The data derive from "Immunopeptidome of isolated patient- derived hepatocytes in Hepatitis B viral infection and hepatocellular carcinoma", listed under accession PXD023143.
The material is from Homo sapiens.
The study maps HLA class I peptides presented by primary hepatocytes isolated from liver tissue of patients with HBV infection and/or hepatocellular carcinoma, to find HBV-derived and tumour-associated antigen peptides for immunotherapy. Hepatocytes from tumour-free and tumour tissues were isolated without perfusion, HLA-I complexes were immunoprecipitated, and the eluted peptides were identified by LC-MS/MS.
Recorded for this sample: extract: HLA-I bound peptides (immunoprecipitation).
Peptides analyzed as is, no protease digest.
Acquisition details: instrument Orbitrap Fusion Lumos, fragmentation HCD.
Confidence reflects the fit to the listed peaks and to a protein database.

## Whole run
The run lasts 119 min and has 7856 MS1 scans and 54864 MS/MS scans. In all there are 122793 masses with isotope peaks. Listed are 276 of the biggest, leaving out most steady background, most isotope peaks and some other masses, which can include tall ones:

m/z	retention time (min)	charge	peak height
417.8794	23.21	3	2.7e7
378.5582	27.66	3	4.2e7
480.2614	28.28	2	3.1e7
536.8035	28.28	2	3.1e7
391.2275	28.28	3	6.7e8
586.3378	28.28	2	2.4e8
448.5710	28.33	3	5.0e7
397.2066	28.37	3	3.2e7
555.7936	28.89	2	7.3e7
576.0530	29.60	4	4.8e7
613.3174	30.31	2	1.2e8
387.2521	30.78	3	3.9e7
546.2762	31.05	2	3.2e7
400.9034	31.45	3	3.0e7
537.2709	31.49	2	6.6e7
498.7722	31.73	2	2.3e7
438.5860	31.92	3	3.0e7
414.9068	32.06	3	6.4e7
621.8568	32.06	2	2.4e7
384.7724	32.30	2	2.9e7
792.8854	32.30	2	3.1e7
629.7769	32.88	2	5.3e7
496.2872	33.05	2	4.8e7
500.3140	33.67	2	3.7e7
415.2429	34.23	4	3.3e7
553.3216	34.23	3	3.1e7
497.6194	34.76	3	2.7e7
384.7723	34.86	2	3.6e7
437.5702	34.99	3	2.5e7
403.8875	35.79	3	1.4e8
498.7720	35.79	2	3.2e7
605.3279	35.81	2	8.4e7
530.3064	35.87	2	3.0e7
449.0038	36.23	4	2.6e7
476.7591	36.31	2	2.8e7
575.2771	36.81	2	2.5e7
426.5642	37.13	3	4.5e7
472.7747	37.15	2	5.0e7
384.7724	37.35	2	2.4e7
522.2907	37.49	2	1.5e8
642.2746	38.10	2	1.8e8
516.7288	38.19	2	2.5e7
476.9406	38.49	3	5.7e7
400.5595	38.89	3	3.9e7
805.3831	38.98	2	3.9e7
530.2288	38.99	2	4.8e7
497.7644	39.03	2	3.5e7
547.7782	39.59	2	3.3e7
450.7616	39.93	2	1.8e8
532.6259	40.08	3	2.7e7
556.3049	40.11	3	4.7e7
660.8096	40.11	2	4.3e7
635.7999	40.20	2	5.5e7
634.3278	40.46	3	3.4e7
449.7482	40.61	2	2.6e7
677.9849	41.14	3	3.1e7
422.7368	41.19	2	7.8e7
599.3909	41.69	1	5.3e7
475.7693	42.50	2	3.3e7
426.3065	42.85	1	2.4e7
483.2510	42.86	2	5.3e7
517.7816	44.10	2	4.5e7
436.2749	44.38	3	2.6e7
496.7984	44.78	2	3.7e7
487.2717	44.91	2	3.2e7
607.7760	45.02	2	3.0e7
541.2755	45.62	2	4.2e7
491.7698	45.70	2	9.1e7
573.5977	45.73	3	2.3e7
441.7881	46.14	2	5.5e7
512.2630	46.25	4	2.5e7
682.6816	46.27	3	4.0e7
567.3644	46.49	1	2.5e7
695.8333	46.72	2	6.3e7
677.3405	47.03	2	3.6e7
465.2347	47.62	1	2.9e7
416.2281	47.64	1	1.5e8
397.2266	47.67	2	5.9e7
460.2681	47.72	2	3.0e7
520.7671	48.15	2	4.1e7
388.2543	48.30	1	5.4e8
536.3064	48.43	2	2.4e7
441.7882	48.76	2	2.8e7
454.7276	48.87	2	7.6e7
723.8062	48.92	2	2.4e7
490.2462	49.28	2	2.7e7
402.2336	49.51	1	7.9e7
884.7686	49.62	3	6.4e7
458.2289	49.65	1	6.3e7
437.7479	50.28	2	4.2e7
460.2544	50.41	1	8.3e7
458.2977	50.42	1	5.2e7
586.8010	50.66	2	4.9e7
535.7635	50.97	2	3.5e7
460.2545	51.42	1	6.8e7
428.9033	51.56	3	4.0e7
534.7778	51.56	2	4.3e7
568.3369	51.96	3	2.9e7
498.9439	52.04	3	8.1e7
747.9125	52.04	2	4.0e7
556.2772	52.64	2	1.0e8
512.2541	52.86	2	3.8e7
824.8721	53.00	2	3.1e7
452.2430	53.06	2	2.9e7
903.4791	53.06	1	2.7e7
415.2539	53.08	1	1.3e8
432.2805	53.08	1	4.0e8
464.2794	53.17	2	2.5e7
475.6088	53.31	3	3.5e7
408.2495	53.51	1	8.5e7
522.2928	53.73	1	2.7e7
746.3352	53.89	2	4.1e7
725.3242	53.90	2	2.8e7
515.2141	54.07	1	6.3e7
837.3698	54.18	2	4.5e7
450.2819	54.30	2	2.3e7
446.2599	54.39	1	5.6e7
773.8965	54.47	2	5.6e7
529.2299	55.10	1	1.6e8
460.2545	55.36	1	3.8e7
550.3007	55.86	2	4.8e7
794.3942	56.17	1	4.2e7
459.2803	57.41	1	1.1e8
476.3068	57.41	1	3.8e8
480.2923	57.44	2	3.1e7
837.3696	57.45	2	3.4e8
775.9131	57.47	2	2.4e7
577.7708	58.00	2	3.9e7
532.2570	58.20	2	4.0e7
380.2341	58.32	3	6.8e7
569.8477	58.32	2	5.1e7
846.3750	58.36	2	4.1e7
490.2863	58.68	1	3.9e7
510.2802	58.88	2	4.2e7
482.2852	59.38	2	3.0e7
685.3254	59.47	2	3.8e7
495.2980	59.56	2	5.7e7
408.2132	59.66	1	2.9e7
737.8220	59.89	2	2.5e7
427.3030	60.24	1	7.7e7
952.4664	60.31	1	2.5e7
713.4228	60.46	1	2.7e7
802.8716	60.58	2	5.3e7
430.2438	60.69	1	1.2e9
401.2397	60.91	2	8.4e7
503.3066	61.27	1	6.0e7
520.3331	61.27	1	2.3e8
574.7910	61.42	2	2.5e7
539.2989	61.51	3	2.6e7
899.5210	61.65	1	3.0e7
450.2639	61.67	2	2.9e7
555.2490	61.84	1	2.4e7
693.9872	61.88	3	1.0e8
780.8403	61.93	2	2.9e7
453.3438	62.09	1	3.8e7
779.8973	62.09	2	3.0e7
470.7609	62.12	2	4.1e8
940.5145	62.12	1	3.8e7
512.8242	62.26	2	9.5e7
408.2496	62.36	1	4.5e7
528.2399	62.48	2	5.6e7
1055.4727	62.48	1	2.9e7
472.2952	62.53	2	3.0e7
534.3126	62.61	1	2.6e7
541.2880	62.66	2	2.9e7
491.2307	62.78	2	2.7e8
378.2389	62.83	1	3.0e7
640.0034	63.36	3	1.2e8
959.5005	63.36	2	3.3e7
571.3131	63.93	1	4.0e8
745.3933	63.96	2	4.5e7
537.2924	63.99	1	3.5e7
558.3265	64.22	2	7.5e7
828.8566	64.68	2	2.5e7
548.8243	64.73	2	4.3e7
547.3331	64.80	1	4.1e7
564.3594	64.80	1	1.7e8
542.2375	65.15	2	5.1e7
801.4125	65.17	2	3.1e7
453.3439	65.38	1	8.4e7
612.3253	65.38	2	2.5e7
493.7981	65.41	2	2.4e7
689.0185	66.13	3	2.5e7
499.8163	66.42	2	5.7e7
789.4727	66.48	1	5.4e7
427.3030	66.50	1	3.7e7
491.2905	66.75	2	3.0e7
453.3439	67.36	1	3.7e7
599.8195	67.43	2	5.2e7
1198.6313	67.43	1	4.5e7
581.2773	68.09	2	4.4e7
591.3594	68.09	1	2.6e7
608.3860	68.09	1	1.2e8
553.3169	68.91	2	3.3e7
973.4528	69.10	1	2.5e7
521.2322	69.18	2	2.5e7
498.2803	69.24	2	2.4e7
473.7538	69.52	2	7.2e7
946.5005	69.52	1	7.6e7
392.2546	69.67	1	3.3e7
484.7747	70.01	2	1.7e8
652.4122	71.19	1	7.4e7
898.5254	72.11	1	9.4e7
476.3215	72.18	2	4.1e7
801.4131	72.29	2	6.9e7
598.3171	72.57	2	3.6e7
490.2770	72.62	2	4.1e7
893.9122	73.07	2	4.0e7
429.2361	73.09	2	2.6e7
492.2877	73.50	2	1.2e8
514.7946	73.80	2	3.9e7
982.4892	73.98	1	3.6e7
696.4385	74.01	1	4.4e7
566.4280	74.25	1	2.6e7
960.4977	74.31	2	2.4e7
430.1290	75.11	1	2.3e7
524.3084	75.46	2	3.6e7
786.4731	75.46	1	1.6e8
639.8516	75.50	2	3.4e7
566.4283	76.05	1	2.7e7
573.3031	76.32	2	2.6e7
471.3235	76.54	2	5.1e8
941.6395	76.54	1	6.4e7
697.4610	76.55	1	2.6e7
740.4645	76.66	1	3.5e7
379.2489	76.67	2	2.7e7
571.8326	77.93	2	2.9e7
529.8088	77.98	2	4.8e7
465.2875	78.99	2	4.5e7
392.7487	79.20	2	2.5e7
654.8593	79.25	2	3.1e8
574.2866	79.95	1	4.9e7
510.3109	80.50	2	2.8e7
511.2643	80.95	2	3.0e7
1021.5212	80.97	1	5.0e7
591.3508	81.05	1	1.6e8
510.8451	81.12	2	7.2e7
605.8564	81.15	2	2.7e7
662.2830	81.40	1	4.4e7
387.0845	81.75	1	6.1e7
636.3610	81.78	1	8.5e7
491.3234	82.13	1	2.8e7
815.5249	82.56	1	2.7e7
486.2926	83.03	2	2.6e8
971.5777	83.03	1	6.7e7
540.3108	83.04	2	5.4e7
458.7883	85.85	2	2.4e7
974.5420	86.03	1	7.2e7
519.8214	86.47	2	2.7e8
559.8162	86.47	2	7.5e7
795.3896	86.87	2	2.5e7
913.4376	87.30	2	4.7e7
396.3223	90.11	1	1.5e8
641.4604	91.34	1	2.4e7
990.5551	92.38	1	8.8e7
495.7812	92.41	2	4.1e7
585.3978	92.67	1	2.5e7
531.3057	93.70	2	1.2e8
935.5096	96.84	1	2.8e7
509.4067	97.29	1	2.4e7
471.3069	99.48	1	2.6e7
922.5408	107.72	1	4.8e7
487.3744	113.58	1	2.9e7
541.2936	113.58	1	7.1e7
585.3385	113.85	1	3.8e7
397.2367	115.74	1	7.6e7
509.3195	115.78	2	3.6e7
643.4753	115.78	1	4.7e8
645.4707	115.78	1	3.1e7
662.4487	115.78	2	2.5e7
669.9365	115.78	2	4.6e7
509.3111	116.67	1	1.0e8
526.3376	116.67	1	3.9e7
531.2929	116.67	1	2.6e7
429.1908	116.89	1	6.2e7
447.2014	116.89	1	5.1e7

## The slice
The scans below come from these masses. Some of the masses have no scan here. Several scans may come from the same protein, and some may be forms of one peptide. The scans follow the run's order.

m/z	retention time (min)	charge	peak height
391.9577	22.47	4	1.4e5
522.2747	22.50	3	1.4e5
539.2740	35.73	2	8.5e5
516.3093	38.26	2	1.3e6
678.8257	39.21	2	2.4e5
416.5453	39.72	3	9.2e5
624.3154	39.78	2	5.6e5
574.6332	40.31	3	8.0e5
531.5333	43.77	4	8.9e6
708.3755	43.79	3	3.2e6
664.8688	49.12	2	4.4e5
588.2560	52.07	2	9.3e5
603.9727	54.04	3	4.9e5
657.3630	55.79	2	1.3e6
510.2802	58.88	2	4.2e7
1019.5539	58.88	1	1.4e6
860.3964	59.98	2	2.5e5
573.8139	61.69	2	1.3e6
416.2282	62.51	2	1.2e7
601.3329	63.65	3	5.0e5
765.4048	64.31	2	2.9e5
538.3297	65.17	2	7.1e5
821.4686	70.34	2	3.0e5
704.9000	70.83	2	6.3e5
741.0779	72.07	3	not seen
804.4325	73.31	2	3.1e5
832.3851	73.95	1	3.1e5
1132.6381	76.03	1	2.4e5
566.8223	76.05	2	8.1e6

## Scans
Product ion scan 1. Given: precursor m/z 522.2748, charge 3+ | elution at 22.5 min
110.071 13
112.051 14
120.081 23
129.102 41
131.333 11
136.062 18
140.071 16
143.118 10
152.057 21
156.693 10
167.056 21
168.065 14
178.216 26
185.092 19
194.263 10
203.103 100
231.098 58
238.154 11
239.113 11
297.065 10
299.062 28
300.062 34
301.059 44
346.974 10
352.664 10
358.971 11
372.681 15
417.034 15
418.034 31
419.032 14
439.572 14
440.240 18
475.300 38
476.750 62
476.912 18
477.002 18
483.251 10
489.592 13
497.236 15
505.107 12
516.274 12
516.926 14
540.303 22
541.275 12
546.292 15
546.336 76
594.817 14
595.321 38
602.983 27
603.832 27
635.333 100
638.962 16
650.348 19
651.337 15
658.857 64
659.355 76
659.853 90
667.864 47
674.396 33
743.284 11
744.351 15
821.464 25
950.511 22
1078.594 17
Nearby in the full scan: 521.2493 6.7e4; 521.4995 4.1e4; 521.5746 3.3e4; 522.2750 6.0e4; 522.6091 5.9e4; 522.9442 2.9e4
What each peak is: {"imm(F)": 120.081, "y1-H2O": 129.102, "a2": 203.103, "b2": 231.098, "y4^2+": 238.154, "b6^2+": 372.681, "y4": 475.300, "precursor-H2O^3+": 516.274, "y5": 546.336, "y10-NH3^2+": 595.321, "y10^2+": 603.832, "y11-H2O^2+": 658.857, "y11-NH3^2+": 659.355, "y11-NH3^2+ M+1": 659.853, "y11^2+": 667.864, "y6": 674.396, "b6": 744.351, "y7": 821.464, "y8": 950.511, "y9": 1078.594}
Assignment: TEQQKEFQATARK (prob. 99%)

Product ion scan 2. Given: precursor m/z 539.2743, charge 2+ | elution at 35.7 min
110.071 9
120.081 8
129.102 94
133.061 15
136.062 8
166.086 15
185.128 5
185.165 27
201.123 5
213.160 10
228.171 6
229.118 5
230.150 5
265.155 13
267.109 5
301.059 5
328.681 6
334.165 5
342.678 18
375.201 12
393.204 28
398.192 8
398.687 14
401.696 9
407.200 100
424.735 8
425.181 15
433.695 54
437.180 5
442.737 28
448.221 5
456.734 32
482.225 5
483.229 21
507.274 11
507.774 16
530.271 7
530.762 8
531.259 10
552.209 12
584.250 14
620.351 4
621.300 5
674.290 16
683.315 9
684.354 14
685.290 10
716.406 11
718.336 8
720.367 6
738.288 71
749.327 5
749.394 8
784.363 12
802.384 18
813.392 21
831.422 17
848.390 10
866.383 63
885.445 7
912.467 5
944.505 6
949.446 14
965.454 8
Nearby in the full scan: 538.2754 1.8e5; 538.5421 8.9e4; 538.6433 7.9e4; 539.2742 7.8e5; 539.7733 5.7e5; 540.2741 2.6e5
What each peak is: {"imm(H)": 110.071, "imm(F)": 120.081, "y1": 166.086, "b2": 230.150, "y2": 265.155, "b6-NH3^2+": 334.165, "b6^2+": 342.678, "b7-H2O^2+": 398.192, "b7-NH3^2+": 398.687, "b7^2+": 407.200, "b8-NH3^2+": 448.221, "b8^2+": 456.734, "precursor-CH4SO^2+": 507.274, "precursor-H2O^2+": 530.271, "precursor-NH3^2+": 530.762, "y4": 531.259, "b6-CH4SO": 620.351, "b6": 684.354, "y6": 749.327, "b7-CH4SO": 749.394, "b7": 813.392, "y7": 848.390, "y8-CH4SO": 885.445, "b8": 912.467, "y8": 949.446}
Assignment: KTVAM[+15.9949]HEVF (prob. 99%)

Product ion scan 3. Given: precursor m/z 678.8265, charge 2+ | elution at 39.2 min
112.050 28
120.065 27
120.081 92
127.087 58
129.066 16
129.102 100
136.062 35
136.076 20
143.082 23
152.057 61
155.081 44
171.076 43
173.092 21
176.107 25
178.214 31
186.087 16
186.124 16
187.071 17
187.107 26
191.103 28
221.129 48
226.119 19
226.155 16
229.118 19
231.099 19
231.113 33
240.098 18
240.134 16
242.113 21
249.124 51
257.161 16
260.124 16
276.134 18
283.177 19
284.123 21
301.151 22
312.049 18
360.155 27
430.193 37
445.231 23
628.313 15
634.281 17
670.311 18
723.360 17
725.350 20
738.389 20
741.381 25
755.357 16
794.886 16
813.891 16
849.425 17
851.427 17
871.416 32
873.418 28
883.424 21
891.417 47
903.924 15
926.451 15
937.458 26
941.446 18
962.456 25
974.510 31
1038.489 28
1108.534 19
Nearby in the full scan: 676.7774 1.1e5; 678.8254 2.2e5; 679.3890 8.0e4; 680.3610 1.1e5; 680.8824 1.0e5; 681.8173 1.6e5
What each peak is: {"y1": 120.065, "imm(F)": 120.081, "y2-H2O": 173.092, "y2": 191.103, "a2": 221.129, "b2-H2O": 231.113, "b2": 249.124, "y3-H2O": 301.151, "b3-H2O": 360.155, "b5": 634.281, "precursor-NH3^2+": 670.311, "y6": 723.360, "y7": 851.427, "b7-H2O": 873.418, "b7": 891.417, "y8-NH3": 962.456, "b8": 1038.489, "y9": 1108.534}
Assignment: FTEQQKEFQAT (prob. 99%)

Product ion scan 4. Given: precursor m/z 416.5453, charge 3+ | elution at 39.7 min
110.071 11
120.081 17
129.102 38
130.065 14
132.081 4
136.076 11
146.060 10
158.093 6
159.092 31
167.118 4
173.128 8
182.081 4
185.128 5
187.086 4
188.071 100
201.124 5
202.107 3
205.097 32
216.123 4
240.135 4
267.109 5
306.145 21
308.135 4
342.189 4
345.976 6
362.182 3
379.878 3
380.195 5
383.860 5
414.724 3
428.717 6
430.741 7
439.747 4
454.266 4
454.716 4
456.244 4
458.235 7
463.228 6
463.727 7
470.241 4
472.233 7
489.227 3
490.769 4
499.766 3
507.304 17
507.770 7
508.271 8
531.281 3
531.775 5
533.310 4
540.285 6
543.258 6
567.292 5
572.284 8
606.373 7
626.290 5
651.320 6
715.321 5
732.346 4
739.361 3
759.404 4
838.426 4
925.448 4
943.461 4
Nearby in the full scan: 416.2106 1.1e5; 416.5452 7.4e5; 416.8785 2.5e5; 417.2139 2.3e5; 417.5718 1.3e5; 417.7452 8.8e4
What each peak is: {"a2": 158.093, "imm(W)": 159.092, "y1-H2O": 187.086, "y1": 205.097, "y2": 306.145, "b3": 342.189, "int PEKV": 454.266, "b8-NH3^2+": 463.228, "b8-NH3^2+ M+1": 463.727, "int ARM[+15.9949]P": 472.233, "b4": 489.227, "y8^2+": 531.775, "y4": 533.310, "y9^2+": 567.292, "b6-CH4SO": 651.320, "b6": 715.321, "y6": 759.404, "b8-NH3": 925.448}
Assignment: NARM[+15.9949]PEKVTW (prob. 99%)

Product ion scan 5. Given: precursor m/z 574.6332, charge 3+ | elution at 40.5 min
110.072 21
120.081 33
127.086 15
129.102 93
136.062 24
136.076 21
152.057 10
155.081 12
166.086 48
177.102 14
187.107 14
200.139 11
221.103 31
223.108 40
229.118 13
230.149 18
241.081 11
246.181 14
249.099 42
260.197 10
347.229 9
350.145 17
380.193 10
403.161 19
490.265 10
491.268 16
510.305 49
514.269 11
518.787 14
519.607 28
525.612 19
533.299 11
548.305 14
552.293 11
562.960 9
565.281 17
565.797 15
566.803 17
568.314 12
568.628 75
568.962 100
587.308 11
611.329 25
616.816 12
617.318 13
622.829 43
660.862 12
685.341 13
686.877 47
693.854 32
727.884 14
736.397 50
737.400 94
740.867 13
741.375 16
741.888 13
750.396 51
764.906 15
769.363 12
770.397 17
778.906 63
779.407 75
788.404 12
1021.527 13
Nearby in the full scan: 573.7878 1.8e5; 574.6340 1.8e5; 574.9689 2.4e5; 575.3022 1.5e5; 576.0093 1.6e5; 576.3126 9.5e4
What each peak is: {"imm(H)": 110.072, "imm(F)": 120.081, "int PG-CO": 127.086, "int PG": 155.081, "y1": 166.086, "int KA": 200.139, "a2": 221.103, "y2": 223.108, "int TK": 230.149, "b2": 249.099, "b3": 350.145, "y5": 490.265, "b9^2+": 552.293, "precursor-H2O^3+": 568.628, "precursor-NH3^3+": 568.962, "y10^2+": 587.308, "b10^2+": 616.816, "b10^2+ M+1": 617.318, "y11^2+": 622.829, "b12-NH3^2+": 685.341, "y12^2+": 686.877, "b12^2+": 693.854, "y13^2+": 737.400, "b13-NH3^2+": 741.888, "b13^2+": 750.396, "b14-NH3^2+": 770.397, "b14^2+": 778.906, "b14^2+ M+1": 779.407}
Assignment: [-17.0265]-QHTKANRQREPGLGF (prob. 99%)

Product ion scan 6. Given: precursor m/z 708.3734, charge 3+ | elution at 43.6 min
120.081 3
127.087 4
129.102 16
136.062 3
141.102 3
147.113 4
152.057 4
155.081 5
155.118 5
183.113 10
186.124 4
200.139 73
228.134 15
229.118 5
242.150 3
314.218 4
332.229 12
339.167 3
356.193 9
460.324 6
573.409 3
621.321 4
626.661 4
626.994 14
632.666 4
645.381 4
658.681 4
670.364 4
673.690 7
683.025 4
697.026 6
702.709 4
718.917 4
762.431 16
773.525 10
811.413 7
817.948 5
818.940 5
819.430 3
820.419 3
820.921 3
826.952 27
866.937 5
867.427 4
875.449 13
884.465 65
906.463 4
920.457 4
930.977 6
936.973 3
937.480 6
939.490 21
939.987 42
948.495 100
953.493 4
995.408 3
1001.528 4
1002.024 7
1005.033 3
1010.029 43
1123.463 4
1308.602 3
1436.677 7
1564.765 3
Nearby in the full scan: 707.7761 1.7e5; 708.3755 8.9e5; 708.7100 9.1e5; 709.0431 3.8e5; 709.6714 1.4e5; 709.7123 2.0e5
What each peak is: {"imm(F)": 120.081, "y1-H2O": 129.102, "y1": 147.113, "int KG": 186.124, "a2": 200.139, "b2": 228.134, "int LQ": 242.150, "y3-H2O": 314.218, "y3": 332.229, "b3-NH3": 339.167, "b3": 356.193, "y4": 460.324, "y5": 573.409, "y17^3+": 632.666, "y12^2+": 645.381, "y18^3+": 670.364, "y13^2+": 718.917, "y14^2+": 762.431, "y7": 773.525, "y15-H2O^2+": 817.948, "y15^2+": 826.952, "y16^2+": 884.465, "y17-H2O^2+": 939.490, "y17-NH3^2+": 939.987, "y17^2+": 948.495, "y18^2+": 1005.033}
Assignment: NLQDESFTRGSDSLIKGKK (prob. 99%)

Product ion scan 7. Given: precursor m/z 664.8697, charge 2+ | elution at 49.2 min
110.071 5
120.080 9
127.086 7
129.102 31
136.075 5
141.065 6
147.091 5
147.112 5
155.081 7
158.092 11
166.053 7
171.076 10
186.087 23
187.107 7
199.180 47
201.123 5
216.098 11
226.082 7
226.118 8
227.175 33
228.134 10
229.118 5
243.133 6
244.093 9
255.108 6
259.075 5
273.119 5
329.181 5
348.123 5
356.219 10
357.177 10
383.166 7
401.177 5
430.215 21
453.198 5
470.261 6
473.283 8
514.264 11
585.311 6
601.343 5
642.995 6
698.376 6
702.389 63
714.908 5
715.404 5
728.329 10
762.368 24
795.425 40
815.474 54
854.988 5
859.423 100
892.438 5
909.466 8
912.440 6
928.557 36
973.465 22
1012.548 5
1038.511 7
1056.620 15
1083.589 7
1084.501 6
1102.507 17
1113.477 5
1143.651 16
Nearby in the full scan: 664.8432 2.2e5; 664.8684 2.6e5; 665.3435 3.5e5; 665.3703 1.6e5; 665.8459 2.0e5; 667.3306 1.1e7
What each peak is: {"a2": 158.092, "b2": 186.087, "y2-H2O": 228.134, "y2-NH3": 229.118, "b3-H2O": 255.108, "b3": 273.119, "int SQL": 329.181, "b4-H2O": 383.166, "b4": 401.177, "y4": 473.283, "b5": 514.264, "y5": 601.343, "y6": 702.389, "y7": 815.474, "y8": 928.557, "b9": 1012.548, "y9": 1056.620, "b10": 1083.589, "y10": 1143.651}
Assignment: NASQLITQRAQV (prob. 99%)

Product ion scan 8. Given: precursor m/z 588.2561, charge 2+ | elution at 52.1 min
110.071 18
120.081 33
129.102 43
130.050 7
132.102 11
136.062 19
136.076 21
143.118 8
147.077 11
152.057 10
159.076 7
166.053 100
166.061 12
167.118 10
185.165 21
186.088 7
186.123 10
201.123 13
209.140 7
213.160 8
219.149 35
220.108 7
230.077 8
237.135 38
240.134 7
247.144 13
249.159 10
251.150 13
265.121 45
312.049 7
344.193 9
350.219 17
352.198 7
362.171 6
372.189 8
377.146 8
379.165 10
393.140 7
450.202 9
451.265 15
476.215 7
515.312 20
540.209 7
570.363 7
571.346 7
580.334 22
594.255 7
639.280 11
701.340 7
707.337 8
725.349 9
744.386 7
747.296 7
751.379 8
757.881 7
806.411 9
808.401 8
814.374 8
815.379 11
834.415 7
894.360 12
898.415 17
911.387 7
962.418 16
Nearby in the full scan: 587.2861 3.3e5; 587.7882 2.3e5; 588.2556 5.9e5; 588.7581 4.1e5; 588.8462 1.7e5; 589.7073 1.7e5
What each peak is: {"imm(F)": 120.081, "imm(Y)": 136.076, "y1": 166.053, "y2-CH4SO": 201.123, "a2": 219.149, "b2": 247.144, "y2": 265.121, "b3": 362.171, "int SANV": 372.189, "int FDN": 377.146, "y3": 379.165, "int DNY": 393.140, "y4": 450.202, "b4": 476.215, "int FDNY": 540.209, "b5": 639.280, "b8-NH3": 894.360, "b8": 911.387}
Assignment: VFDNYSANVM[+15.9949] (prob. 99%)

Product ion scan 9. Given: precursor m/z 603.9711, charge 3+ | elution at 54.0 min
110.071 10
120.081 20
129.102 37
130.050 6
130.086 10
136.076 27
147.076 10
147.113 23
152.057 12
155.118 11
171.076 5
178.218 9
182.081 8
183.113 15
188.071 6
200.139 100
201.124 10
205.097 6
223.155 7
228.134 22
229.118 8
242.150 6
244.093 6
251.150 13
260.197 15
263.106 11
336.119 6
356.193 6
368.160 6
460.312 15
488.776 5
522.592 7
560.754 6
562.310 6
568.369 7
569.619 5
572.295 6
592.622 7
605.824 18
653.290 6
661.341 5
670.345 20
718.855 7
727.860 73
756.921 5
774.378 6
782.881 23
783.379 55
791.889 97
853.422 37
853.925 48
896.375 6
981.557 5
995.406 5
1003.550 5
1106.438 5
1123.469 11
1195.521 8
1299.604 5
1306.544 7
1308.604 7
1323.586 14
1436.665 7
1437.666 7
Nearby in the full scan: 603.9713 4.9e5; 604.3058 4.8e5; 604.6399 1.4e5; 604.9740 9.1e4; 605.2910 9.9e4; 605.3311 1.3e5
Relative to scan 6, the neutral mass is about 313.21 Da lighter. Recurring here: that scan's b2, b3 and y1. Moved by the same mass, divided by the ion's charge: that scan's y5 to 260.197 (y2 here), y7 to 460.312 (y4 here), y12^2+ to 488.776 (y9^2+ here), y13^2+ to 562.310 (y10^2+ here), y14^2+ to 605.824 (y11^2+ here).
What each peak is: {"imm(F)": 120.081, "y1-H2O": 129.102, "y1-NH3": 130.086, "y1": 147.113, "int SL-H2O": 183.113, "a2": 200.139, "int SL": 201.124, "b2": 228.134, "int LQ": 242.150, "int QD": 244.093, "y2": 260.197, "b3": 356.193, "y4": 460.312, "y9^2+": 488.776, "y10^2+": 562.310, "y11^2+": 605.824, "y12-H2O^2+": 661.341, "y12^2+": 670.345, "y13-H2O^2+": 718.855, "y13^2+": 727.860, "y14-H2O^2+": 782.881, "y14-NH3^2+": 783.379, "y14^2+": 791.889}
Assignment: NLQDESFTRGSDSLIK (prob. 99%)

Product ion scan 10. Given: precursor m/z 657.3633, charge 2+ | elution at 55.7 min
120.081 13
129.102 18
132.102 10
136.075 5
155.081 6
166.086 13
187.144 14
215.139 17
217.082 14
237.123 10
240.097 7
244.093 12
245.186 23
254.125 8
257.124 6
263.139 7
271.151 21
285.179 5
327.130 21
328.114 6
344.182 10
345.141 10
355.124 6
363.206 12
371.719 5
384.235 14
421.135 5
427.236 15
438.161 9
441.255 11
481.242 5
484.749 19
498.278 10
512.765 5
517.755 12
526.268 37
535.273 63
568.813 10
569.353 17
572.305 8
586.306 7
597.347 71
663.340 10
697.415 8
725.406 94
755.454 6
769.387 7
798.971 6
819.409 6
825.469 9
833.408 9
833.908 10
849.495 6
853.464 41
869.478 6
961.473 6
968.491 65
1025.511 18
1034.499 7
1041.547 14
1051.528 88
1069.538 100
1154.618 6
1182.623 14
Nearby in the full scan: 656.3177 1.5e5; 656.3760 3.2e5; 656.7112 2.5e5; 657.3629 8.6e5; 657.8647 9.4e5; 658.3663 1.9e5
What each peak is: {"y1": 132.102, "int TI-CO": 187.144, "int TI": 215.139, "int DT": 217.082, "int QD": 244.093, "y2": 245.186, "b2-NH3": 254.125, "int QQ": 257.124, "b2": 271.151, "int QDT-H2O": 327.130, "int QDT": 345.141, "b7^2+": 363.206, "b3": 384.235, "b8^2+": 427.236, "b4": 441.255, "b9^2+": 484.749, "b5": 498.278, "b10-H2O^2+": 526.268, "b10^2+": 535.273, "a6": 569.353, "b6": 597.347, "a7": 697.415, "b7": 725.406, "a8": 825.469, "b8": 853.464, "b9": 968.491, "a10": 1041.547, "b10-H2O": 1051.528, "b10": 1069.538, "b11": 1182.623}
Assignment: NRIGGVQQDTIL (prob. 99%)

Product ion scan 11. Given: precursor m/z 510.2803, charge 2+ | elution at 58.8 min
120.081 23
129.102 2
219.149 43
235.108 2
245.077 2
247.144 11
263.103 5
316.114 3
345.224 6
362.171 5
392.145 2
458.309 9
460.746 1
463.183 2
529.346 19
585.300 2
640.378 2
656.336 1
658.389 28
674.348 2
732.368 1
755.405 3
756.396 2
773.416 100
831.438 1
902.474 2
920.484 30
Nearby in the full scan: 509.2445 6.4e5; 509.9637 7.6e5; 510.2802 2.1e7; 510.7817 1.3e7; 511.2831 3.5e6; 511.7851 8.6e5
What each peak is: {"imm(F)": 120.081, "a2": 219.149, "int FD-CO": 235.108, "int DE": 245.077, "b2": 247.144, "int FD": 263.103, "int DEA": 316.114, "y3": 345.224, "b3": 362.171, "int FDE": 392.145, "y4": 458.309, "y8^2+": 460.746, "int FDEA": 463.183, "y5": 529.346, "y6-H2O": 640.378, "y6": 658.389, "y7-H2O": 755.405, "y7-NH3": 756.396, "y7": 773.416, "b7": 831.438, "b8": 902.474, "y8": 920.484}
Assignment: VFDEAIRAV (prob. 99%)

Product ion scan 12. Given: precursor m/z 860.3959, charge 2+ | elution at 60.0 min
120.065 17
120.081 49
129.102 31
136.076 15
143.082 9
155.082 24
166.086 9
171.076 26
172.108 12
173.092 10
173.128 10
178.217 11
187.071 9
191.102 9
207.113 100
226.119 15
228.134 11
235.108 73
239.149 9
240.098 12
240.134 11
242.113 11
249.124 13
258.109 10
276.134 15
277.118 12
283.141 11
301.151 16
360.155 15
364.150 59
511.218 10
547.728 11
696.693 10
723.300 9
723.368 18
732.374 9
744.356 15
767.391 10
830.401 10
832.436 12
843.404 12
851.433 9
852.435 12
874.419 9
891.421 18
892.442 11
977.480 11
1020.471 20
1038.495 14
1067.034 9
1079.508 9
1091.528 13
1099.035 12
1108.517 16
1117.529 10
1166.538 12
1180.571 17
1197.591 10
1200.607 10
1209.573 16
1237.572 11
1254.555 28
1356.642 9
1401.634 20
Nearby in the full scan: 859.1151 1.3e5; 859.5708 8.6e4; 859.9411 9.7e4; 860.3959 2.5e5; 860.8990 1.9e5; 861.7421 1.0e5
Compared with scan 3, the neutral mass is about 363.14 Da heavier. The peaks in common include that scan's y1, y2, y6, y7 and y9. Moved by the same mass: that scan's b7 to 1254.555 (b10 here), b8 to 1401.634 (b11 here).
What each peak is: {"y1": 120.065, "imm(F)": 120.081, "y2-H2O": 173.092, "y2": 191.102, "a2": 207.113, "b2": 235.108, "int EQ-H2O": 240.098, "int FT": 249.124, "int EQ": 258.109, "int FQ": 276.134, "int FE": 277.118, "y3-H2O": 301.151, "b3": 364.150, "b4": 511.218, "b6-H2O": 723.300, "y6": 723.368, "y7": 851.433, "y9": 1108.517, "y10": 1209.573, "b10": 1254.555, "y11": 1356.642, "b11": 1401.634}
Assignment: SFEFTEQQKEFQAT (prob. 99%)

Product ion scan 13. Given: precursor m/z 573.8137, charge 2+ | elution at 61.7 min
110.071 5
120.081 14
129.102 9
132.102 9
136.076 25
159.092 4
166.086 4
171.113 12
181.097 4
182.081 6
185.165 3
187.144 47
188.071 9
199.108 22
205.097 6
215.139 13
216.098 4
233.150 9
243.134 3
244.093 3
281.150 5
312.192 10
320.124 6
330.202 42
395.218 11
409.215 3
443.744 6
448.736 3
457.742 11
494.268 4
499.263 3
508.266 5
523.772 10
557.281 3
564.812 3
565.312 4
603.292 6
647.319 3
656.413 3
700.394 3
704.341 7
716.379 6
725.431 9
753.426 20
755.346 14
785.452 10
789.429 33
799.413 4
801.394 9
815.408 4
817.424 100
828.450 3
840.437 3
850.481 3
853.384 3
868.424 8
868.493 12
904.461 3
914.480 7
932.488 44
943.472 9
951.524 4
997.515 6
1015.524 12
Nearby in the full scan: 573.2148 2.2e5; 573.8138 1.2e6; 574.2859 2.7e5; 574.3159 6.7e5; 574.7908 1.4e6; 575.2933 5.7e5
What each peak is: {"y1": 132.102, "int GL": 171.113, "int PT-H2O": 181.097, "a2": 187.144, "int PT": 199.108, "b2": 215.139, "y2": 233.150, "y3-H2O": 312.192, "y3": 330.202, "b7^2+": 409.215, "b8-H2O^2+": 448.736, "b8^2+": 457.742, "b9-H2O^2+": 499.263, "b9^2+": 508.266, "precursor-H2O^2+": 564.812, "precursor-H2O^2+ M+1": 565.312, "b5": 647.319, "y6": 656.413, "b6": 704.341, "b7-CH4SO": 753.426, "y7": 785.452, "a7": 789.429, "b7-H2O": 799.413, "b7": 817.424, "b8-CH4SO": 850.481, "y8-CH4SO": 868.493, "b8": 914.480, "y8": 932.488, "b9-CH4SO": 951.524, "b9-H2O": 997.515, "b9": 1015.524}
Assignment: TLM[+15.9949]ERGLPTL (prob. 99%)

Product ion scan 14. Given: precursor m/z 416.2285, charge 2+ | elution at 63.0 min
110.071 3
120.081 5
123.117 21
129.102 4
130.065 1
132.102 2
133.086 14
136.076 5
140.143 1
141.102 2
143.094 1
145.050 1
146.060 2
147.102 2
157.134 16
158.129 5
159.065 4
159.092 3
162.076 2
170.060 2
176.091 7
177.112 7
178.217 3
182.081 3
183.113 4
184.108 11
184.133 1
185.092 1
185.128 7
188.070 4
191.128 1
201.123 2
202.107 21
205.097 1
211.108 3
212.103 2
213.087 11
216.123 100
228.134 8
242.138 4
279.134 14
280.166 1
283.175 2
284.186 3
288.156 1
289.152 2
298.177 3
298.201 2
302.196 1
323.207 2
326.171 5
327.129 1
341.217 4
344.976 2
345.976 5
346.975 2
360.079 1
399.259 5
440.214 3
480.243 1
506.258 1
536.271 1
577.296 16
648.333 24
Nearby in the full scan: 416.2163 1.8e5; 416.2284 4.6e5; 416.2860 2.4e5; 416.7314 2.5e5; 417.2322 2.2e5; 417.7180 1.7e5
What each peak is: none made
Assignment: none found

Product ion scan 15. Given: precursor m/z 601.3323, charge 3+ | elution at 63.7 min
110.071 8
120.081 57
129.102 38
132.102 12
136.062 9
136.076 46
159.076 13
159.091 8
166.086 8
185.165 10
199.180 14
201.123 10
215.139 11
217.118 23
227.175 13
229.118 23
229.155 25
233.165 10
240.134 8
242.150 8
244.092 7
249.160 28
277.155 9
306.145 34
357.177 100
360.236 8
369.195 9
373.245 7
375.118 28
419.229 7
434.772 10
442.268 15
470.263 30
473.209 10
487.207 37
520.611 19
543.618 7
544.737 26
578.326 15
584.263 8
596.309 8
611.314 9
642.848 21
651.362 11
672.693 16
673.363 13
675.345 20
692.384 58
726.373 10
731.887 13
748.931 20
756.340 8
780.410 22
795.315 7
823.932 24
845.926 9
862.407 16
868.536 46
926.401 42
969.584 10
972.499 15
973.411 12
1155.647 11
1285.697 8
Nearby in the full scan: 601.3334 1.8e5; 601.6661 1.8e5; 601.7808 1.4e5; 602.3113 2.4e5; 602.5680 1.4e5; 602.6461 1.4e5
What each peak is: {"imm(F)": 120.081, "y1-H2O": 129.102, "b2": 159.076, "b3": 306.145, "y3": 360.236, "b4": 419.229, "y8^2+": 434.772, "y11^2+": 578.326, "y12^2+": 642.848, "y13^2+": 692.384, "y14^2+": 748.931, "y8": 868.536, "y9": 969.584, "y11": 1155.647}
Assignment: TGFIVEADTPGIQIGRK (prob. 99%)

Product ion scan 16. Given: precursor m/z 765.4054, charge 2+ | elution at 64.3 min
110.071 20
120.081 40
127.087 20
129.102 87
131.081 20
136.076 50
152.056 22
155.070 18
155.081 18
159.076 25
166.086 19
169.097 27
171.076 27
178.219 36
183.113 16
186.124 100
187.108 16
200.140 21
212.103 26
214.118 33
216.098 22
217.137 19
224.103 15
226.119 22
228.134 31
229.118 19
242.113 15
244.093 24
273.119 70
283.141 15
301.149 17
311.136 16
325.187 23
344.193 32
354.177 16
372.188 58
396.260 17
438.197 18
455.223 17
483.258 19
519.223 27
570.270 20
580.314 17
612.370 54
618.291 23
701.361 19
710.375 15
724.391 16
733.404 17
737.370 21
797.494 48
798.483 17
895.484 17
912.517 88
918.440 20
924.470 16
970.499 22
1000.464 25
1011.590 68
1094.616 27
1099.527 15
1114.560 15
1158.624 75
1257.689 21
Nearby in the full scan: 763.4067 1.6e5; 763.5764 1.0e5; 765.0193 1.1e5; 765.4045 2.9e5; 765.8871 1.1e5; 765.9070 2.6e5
What each peak is: {"a2": 131.081, "b2": 159.076, "b3": 273.119, "int DGK": 301.149, "a4": 344.193, "b4-H2O": 354.177, "b4": 372.188, "b5-CH4SO": 455.223, "b5": 519.223, "y6": 612.370, "b6": 618.291, "precursor-CH4SO^2+": 733.404, "y8": 797.494, "y9-NH3": 895.484, "y9": 912.517, "b9": 918.440, "y10": 1011.590, "y11-CH4SO": 1094.616, "b11": 1114.560, "y11": 1158.624, "y12": 1257.689}
Assignment: SANVM[+15.9949]VDGKPVNLGL (prob. 99%)

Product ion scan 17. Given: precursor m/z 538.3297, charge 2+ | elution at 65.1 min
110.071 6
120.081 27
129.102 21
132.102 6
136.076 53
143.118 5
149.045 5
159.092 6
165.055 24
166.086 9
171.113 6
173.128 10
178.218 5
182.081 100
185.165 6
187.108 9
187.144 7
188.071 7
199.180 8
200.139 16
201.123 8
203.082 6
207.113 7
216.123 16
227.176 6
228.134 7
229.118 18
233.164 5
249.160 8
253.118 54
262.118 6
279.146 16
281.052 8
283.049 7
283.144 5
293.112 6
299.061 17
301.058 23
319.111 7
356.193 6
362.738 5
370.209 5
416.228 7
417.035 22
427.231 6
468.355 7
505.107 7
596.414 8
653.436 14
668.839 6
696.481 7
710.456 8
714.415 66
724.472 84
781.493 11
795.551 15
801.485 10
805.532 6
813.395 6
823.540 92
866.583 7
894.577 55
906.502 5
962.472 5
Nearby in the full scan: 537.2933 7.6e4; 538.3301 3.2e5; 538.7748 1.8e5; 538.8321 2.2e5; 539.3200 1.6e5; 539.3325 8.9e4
What each peak is: {"imm(Y)": 136.076, "int LG-CO": 143.118, "int LG": 171.113, "y1": 182.081, "int LL-CO": 199.180, "int LL": 227.176, "int GAV": 228.134, "y2": 253.118, "b8^2+": 362.738, "b4": 468.355, "b6": 596.414, "b7": 653.436, "a8": 696.481, "b8": 724.472, "b9-H2O": 805.532, "b9": 823.540, "a10": 866.583, "b10": 894.577}
Assignment: KLLLGAGAVAY (prob. 99%)

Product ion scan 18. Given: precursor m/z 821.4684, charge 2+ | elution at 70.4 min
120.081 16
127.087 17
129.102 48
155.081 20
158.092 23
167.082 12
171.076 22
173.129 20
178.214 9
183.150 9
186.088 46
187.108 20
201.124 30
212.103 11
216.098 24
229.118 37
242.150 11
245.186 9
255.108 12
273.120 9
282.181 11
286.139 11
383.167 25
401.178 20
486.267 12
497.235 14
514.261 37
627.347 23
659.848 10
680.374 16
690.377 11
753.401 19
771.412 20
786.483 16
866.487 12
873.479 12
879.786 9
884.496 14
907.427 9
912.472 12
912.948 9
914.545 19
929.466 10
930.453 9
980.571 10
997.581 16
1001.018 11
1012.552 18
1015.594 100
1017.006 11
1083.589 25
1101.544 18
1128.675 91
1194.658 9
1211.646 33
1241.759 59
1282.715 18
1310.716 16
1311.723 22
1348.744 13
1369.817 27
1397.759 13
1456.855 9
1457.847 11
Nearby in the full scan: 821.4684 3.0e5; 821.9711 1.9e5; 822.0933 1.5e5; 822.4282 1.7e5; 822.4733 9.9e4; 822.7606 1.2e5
Compared with scan 7, this peptide measures about 313.20 Da heavier. The peaks in common include that scan's b2, b3, b4, b5, b9 and b10. Moved by the same mass: scan 7's y4 to 786.483 (y7 here), y5 to 914.545 (y8 here), y6 to 1015.594 (y9 here), y7 to 1128.675 (y10 here), y8 to 1241.759 (y11 here).
What each peak is: {"a2": 158.092, "int SL-CO": 173.129, "b2": 186.088, "int VS": 187.108, "int SL": 201.124, "int SQ": 216.098, "int QL": 242.150, "y2": 245.186, "b3-H2O": 255.108, "b3": 273.120, "b4-H2O": 383.167, "b4": 401.178, "a5": 486.267, "b5-NH3": 497.235, "b5": 514.261, "b6": 627.347, "b13-H2O^2+": 690.377, "y7": 786.483, "y8": 914.545, "y9-H2O": 997.581, "b9": 1012.552, "y9": 1015.594, "b10": 1083.589, "y10": 1128.675, "b11": 1211.646, "y11": 1241.759, "b12": 1310.716, "b12 M+1": 1311.723, "y12": 1369.817, "b13": 1397.759, "y13": 1456.855, "y13 M+1": 1457.847}
Assignment: NASQLITQRAQVSLL (prob. 99%)

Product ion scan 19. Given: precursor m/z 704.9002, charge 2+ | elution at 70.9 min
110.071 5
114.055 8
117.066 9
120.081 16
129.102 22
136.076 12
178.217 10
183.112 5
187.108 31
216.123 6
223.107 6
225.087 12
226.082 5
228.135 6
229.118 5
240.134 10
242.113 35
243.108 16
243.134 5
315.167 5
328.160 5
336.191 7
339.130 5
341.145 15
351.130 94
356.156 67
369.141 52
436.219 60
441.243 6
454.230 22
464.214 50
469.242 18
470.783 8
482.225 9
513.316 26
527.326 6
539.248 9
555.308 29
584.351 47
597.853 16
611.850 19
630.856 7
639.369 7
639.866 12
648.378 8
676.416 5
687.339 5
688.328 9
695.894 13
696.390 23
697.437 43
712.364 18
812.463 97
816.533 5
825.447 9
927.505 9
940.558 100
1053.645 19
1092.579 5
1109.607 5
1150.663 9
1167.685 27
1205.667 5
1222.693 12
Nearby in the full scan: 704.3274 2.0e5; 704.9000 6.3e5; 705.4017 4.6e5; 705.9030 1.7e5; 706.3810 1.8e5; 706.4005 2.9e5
What each peak is: {"b1": 114.055, "y2": 187.108, "b2-NH3": 225.087, "int NL": 228.135, "int DL": 229.118, "b2": 242.113, "int QN": 243.108, "a3": 328.160, "b3-NH3": 339.130, "b3": 356.156, "b4": 469.242, "y9^2+": 470.783, "y5": 513.316, "y10^2+": 527.326, "b10^2+": 555.308, "y6": 584.351, "b11^2+": 611.850, "y12-H2O^2+": 639.369, "y12-NH3^2+": 639.866, "y12^2+": 648.378, "precursor-H2O^2+": 695.894, "precursor-NH3^2+": 696.390, "y7": 697.437, "b6": 712.364, "y8": 812.463, "b7": 825.447, "y9": 940.558, "y10": 1053.645, "b10-NH3": 1092.579, "b10": 1109.607, "y11-NH3": 1150.663, "y11": 1167.685, "b11-NH3": 1205.667, "b11": 1222.693}
Assignment: [+42.0106]-AQNLKDLAGRLPA (prob. 99%)

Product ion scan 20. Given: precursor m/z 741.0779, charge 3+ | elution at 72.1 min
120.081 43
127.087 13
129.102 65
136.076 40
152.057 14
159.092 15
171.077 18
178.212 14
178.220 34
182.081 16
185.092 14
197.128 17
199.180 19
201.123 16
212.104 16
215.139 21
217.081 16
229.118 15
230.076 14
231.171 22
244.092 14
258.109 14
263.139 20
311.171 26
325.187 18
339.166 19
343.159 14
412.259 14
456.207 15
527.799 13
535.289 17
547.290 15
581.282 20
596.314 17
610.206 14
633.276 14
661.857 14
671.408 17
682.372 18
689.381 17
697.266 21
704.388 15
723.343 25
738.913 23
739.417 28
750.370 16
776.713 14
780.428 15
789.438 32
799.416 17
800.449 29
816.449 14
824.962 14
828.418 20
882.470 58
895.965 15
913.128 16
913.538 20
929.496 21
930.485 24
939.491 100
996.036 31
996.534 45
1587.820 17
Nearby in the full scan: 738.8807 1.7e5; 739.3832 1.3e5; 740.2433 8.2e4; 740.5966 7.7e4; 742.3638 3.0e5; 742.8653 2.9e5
What each peak is: {"imm(Y)": 136.076, "y2": 231.171, "int DNL": 343.159, "b4-H2O": 412.259, "b10-H2O^2+": 535.289, "b12^2+": 682.372, "b7": 689.381, "b13^2+": 738.913, "b13^2+ M+1": 739.417, "b14-H2O^2+": 780.428, "b14^2+": 789.438, "b15-NH3^2+": 816.449, "b15^2+": 824.962, "b16^2+": 882.470, "b17-H2O^2+": 930.485, "b17^2+": 939.491, "b18^2+": 996.036, "b18^2+ M+1": 996.534}
Assignment: SKTIATSQNRIYLTADNLVL (prob. 90%)

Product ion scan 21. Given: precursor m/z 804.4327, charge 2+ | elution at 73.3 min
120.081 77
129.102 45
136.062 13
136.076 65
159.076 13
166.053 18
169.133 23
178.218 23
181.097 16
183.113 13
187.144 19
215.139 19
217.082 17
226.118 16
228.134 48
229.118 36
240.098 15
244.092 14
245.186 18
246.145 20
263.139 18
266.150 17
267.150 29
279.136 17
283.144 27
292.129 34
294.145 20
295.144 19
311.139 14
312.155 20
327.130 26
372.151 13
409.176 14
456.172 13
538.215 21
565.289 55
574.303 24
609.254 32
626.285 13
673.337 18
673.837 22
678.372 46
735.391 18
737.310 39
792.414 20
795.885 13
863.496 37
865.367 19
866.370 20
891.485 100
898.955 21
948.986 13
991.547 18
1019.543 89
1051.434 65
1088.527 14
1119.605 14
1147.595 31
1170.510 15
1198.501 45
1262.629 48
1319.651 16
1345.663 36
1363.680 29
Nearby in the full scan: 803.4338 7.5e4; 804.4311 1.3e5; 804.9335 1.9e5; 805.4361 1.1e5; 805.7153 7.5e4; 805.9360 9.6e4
Compared with scan 10, this peptide measures about 294.14 Da heavier. The peaks in common include scan 10's y2. Shifted by that mass: scan 10's b2 to 565.289 (b4 here), b3 to 678.372 (b5 here), b4 to 735.391 (b6 here), b5 to 792.414 (b7 here), b6 to 891.485 (b8 here).
What each peak is: {"imm(F)": 120.081, "int IGG": 228.134, "y2": 245.186, "a2": 267.150, "b2": 295.144, "int QQD": 372.151, "b4": 565.289, "b10^2+": 574.303, "b12-H2O^2+": 673.337, "b12-H2O^2+ M+1": 673.837, "b5": 678.372, "b6": 735.391, "b7": 792.414, "b8": 891.485, "a9": 991.547, "b9": 1019.543, "a10": 1119.605, "b10": 1147.595, "b11": 1262.629, "b12-H2O": 1345.663, "b12": 1363.680}
Assignment: FFNRIGGVQQDTIL (prob. 99%)

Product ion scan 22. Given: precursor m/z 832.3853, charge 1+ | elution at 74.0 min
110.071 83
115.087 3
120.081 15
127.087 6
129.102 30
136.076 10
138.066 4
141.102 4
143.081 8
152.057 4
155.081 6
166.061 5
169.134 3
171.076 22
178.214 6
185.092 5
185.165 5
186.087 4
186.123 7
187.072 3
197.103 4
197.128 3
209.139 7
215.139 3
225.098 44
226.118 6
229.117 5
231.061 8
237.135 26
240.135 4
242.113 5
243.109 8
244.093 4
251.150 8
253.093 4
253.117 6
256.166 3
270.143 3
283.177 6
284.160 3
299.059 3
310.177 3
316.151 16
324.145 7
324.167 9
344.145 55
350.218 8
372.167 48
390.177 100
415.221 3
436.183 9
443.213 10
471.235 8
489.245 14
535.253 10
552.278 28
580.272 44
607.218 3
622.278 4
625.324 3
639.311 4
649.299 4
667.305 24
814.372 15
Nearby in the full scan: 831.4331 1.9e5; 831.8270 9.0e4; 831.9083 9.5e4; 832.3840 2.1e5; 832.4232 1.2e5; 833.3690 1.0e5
What each peak is: {"imm(H)": 110.071, "imm(F)": 120.081, "int HS-CO": 197.103, "int VH-CO": 209.139, "int HS": 225.098, "int DI": 229.117, "b2": 231.061, "int VH": 237.135, "y2": 253.117, "a3": 316.151, "int VHS": 324.167, "b3": 344.145, "int IVH": 350.218, "y3-H2O": 372.167, "y3": 390.177, "a4": 415.221, "b4": 443.213, "y4-H2O": 471.235, "y4": 489.245, "a5": 552.278, "b5": 580.272, "a6": 639.311, "b6-H2O": 649.299, "b6": 667.305, "precursor-H2O": 814.372}
Assignment: DDIVHSF (prob. 90%)

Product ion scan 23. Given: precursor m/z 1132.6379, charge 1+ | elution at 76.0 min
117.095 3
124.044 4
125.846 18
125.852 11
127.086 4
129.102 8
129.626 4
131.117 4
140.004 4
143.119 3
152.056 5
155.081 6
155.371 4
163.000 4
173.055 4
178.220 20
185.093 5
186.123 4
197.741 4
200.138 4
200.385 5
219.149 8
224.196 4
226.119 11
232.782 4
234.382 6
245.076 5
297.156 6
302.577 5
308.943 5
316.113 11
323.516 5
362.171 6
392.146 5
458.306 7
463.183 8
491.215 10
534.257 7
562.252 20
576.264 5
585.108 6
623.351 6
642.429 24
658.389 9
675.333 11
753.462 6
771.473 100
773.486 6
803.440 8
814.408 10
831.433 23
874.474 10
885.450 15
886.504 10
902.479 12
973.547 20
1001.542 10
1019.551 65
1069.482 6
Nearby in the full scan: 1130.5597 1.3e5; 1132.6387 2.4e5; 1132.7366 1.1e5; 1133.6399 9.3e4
Against scan 11, the neutral mass is about 113.08 Da heavier. Shared peaks include that scan's b3, b7 and b8. Moved by the same mass: that scan's y3 to 458.306 (y4 here), y5 to 642.429 (y6 here), y6 to 771.473 (y7 here), y7 to 886.504 (y8 here).
What each peak is: {"a2": 219.149, "int DE": 245.076, "int DEA": 316.113, "b3": 362.171, "int FDE": 392.146, "y4": 458.306, "int FDEA": 463.183, "b4": 491.215, "a5": 534.257, "b5": 562.252, "y6": 642.429, "b6": 675.333, "y7-H2O": 753.462, "y7": 771.473, "a7": 803.440, "b7-NH3": 814.408, "b7": 831.433, "a8": 874.474, "b8-NH3": 885.450, "y8": 886.504, "b8": 902.479, "a9": 973.547, "b9": 1001.542}
Assignment: VFDEAIRAVL (prob. 99%)

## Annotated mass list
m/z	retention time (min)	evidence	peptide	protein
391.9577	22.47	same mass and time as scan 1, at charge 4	TEQQKEFQATARK	ACADM
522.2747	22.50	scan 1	TEQQKEFQATARK	ACADM
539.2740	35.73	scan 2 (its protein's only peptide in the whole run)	KTVAM[+15.9949]HEVF	SNX6 (or a close relative) (rests on one peptide)
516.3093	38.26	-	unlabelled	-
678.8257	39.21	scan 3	FTEQQKEFQAT	ACADM
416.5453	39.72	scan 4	NARM[+15.9949]PEKVTW	RPL19
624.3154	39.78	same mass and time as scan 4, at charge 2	NARM[+15.9949]PEKVTW	RPL19
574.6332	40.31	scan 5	[-17.0265]-QHTKANRQREPGLGF	ACADM
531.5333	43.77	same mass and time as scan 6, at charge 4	NLQDESFTRGSDSLIKGKK	PHB2
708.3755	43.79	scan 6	NLQDESFTRGSDSLIKGKK	PHB2
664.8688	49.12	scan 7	NASQLITQRAQV	PHB2
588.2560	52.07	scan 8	VFDNYSANVM[+15.9949]	RAC1 (or a close relative)
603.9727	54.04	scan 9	NLQDESFTRGSDSLIK	PHB2
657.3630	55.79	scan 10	NRIGGVQQDTIL	PHB2
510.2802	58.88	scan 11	VFDEAIRAV	RAC1 (or a close relative)
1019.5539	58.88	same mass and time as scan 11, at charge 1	VFDEAIRAV	RAC1 (or a close relative)
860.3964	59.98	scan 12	SFEFTEQQKEFQAT	ACADM
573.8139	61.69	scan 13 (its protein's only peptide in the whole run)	TLM[+15.9949]ERGLPTL	TCP11L2 (rests on one peptide)
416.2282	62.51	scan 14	unlabelled	-
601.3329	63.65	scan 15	TGFIVEADTPGIQIGRK	ACADM
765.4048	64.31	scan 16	SANVM[+15.9949]VDGKPVNLGL	RAC1 (or a close relative)
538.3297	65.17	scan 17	KLLLGAGAVAY	PHB2
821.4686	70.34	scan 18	NASQLITQRAQVSLL	PHB2
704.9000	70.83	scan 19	[+42.0106]-AQNLKDLAGRLPA	PHB2
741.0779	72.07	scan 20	SKTIATSQNRIYLTADNLVL	PHB2
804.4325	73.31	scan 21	FFNRIGGVQQDTIL	PHB2
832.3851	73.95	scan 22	DDIVHSF	-
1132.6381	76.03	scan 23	VFDEAIRAVL	RAC1 (or a close relative)
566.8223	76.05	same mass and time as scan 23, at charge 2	VFDEAIRAVL	RAC1 (or a close relative)

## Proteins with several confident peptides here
- Scans 1, 3, 5, 12 and 15: 5 peptides of Medium-chain specific acyl-CoA dehydrogenase, mitochondrial (ACADM, P11310). These scans cover residues 23-54 and 220-236 of its 421 residues.
- Scans 6, 7, 9, 10, 17, 18, 19, 20 and 21: 9 peptides of Prohibitin-2 (PHB2, Q99623). These scans cover residues 2-14, 24-34, 51-64, 149-163 and 261-299 of its 299 residues.
- Scans 8, 11, 16 and 23: 4 peptides of Ras-related C3 botulinum toxin substrate 1 (RAC1, P63000). These scans cover residues 36-55 and 168-177 of its 192 residues. Each could also come from a close relative.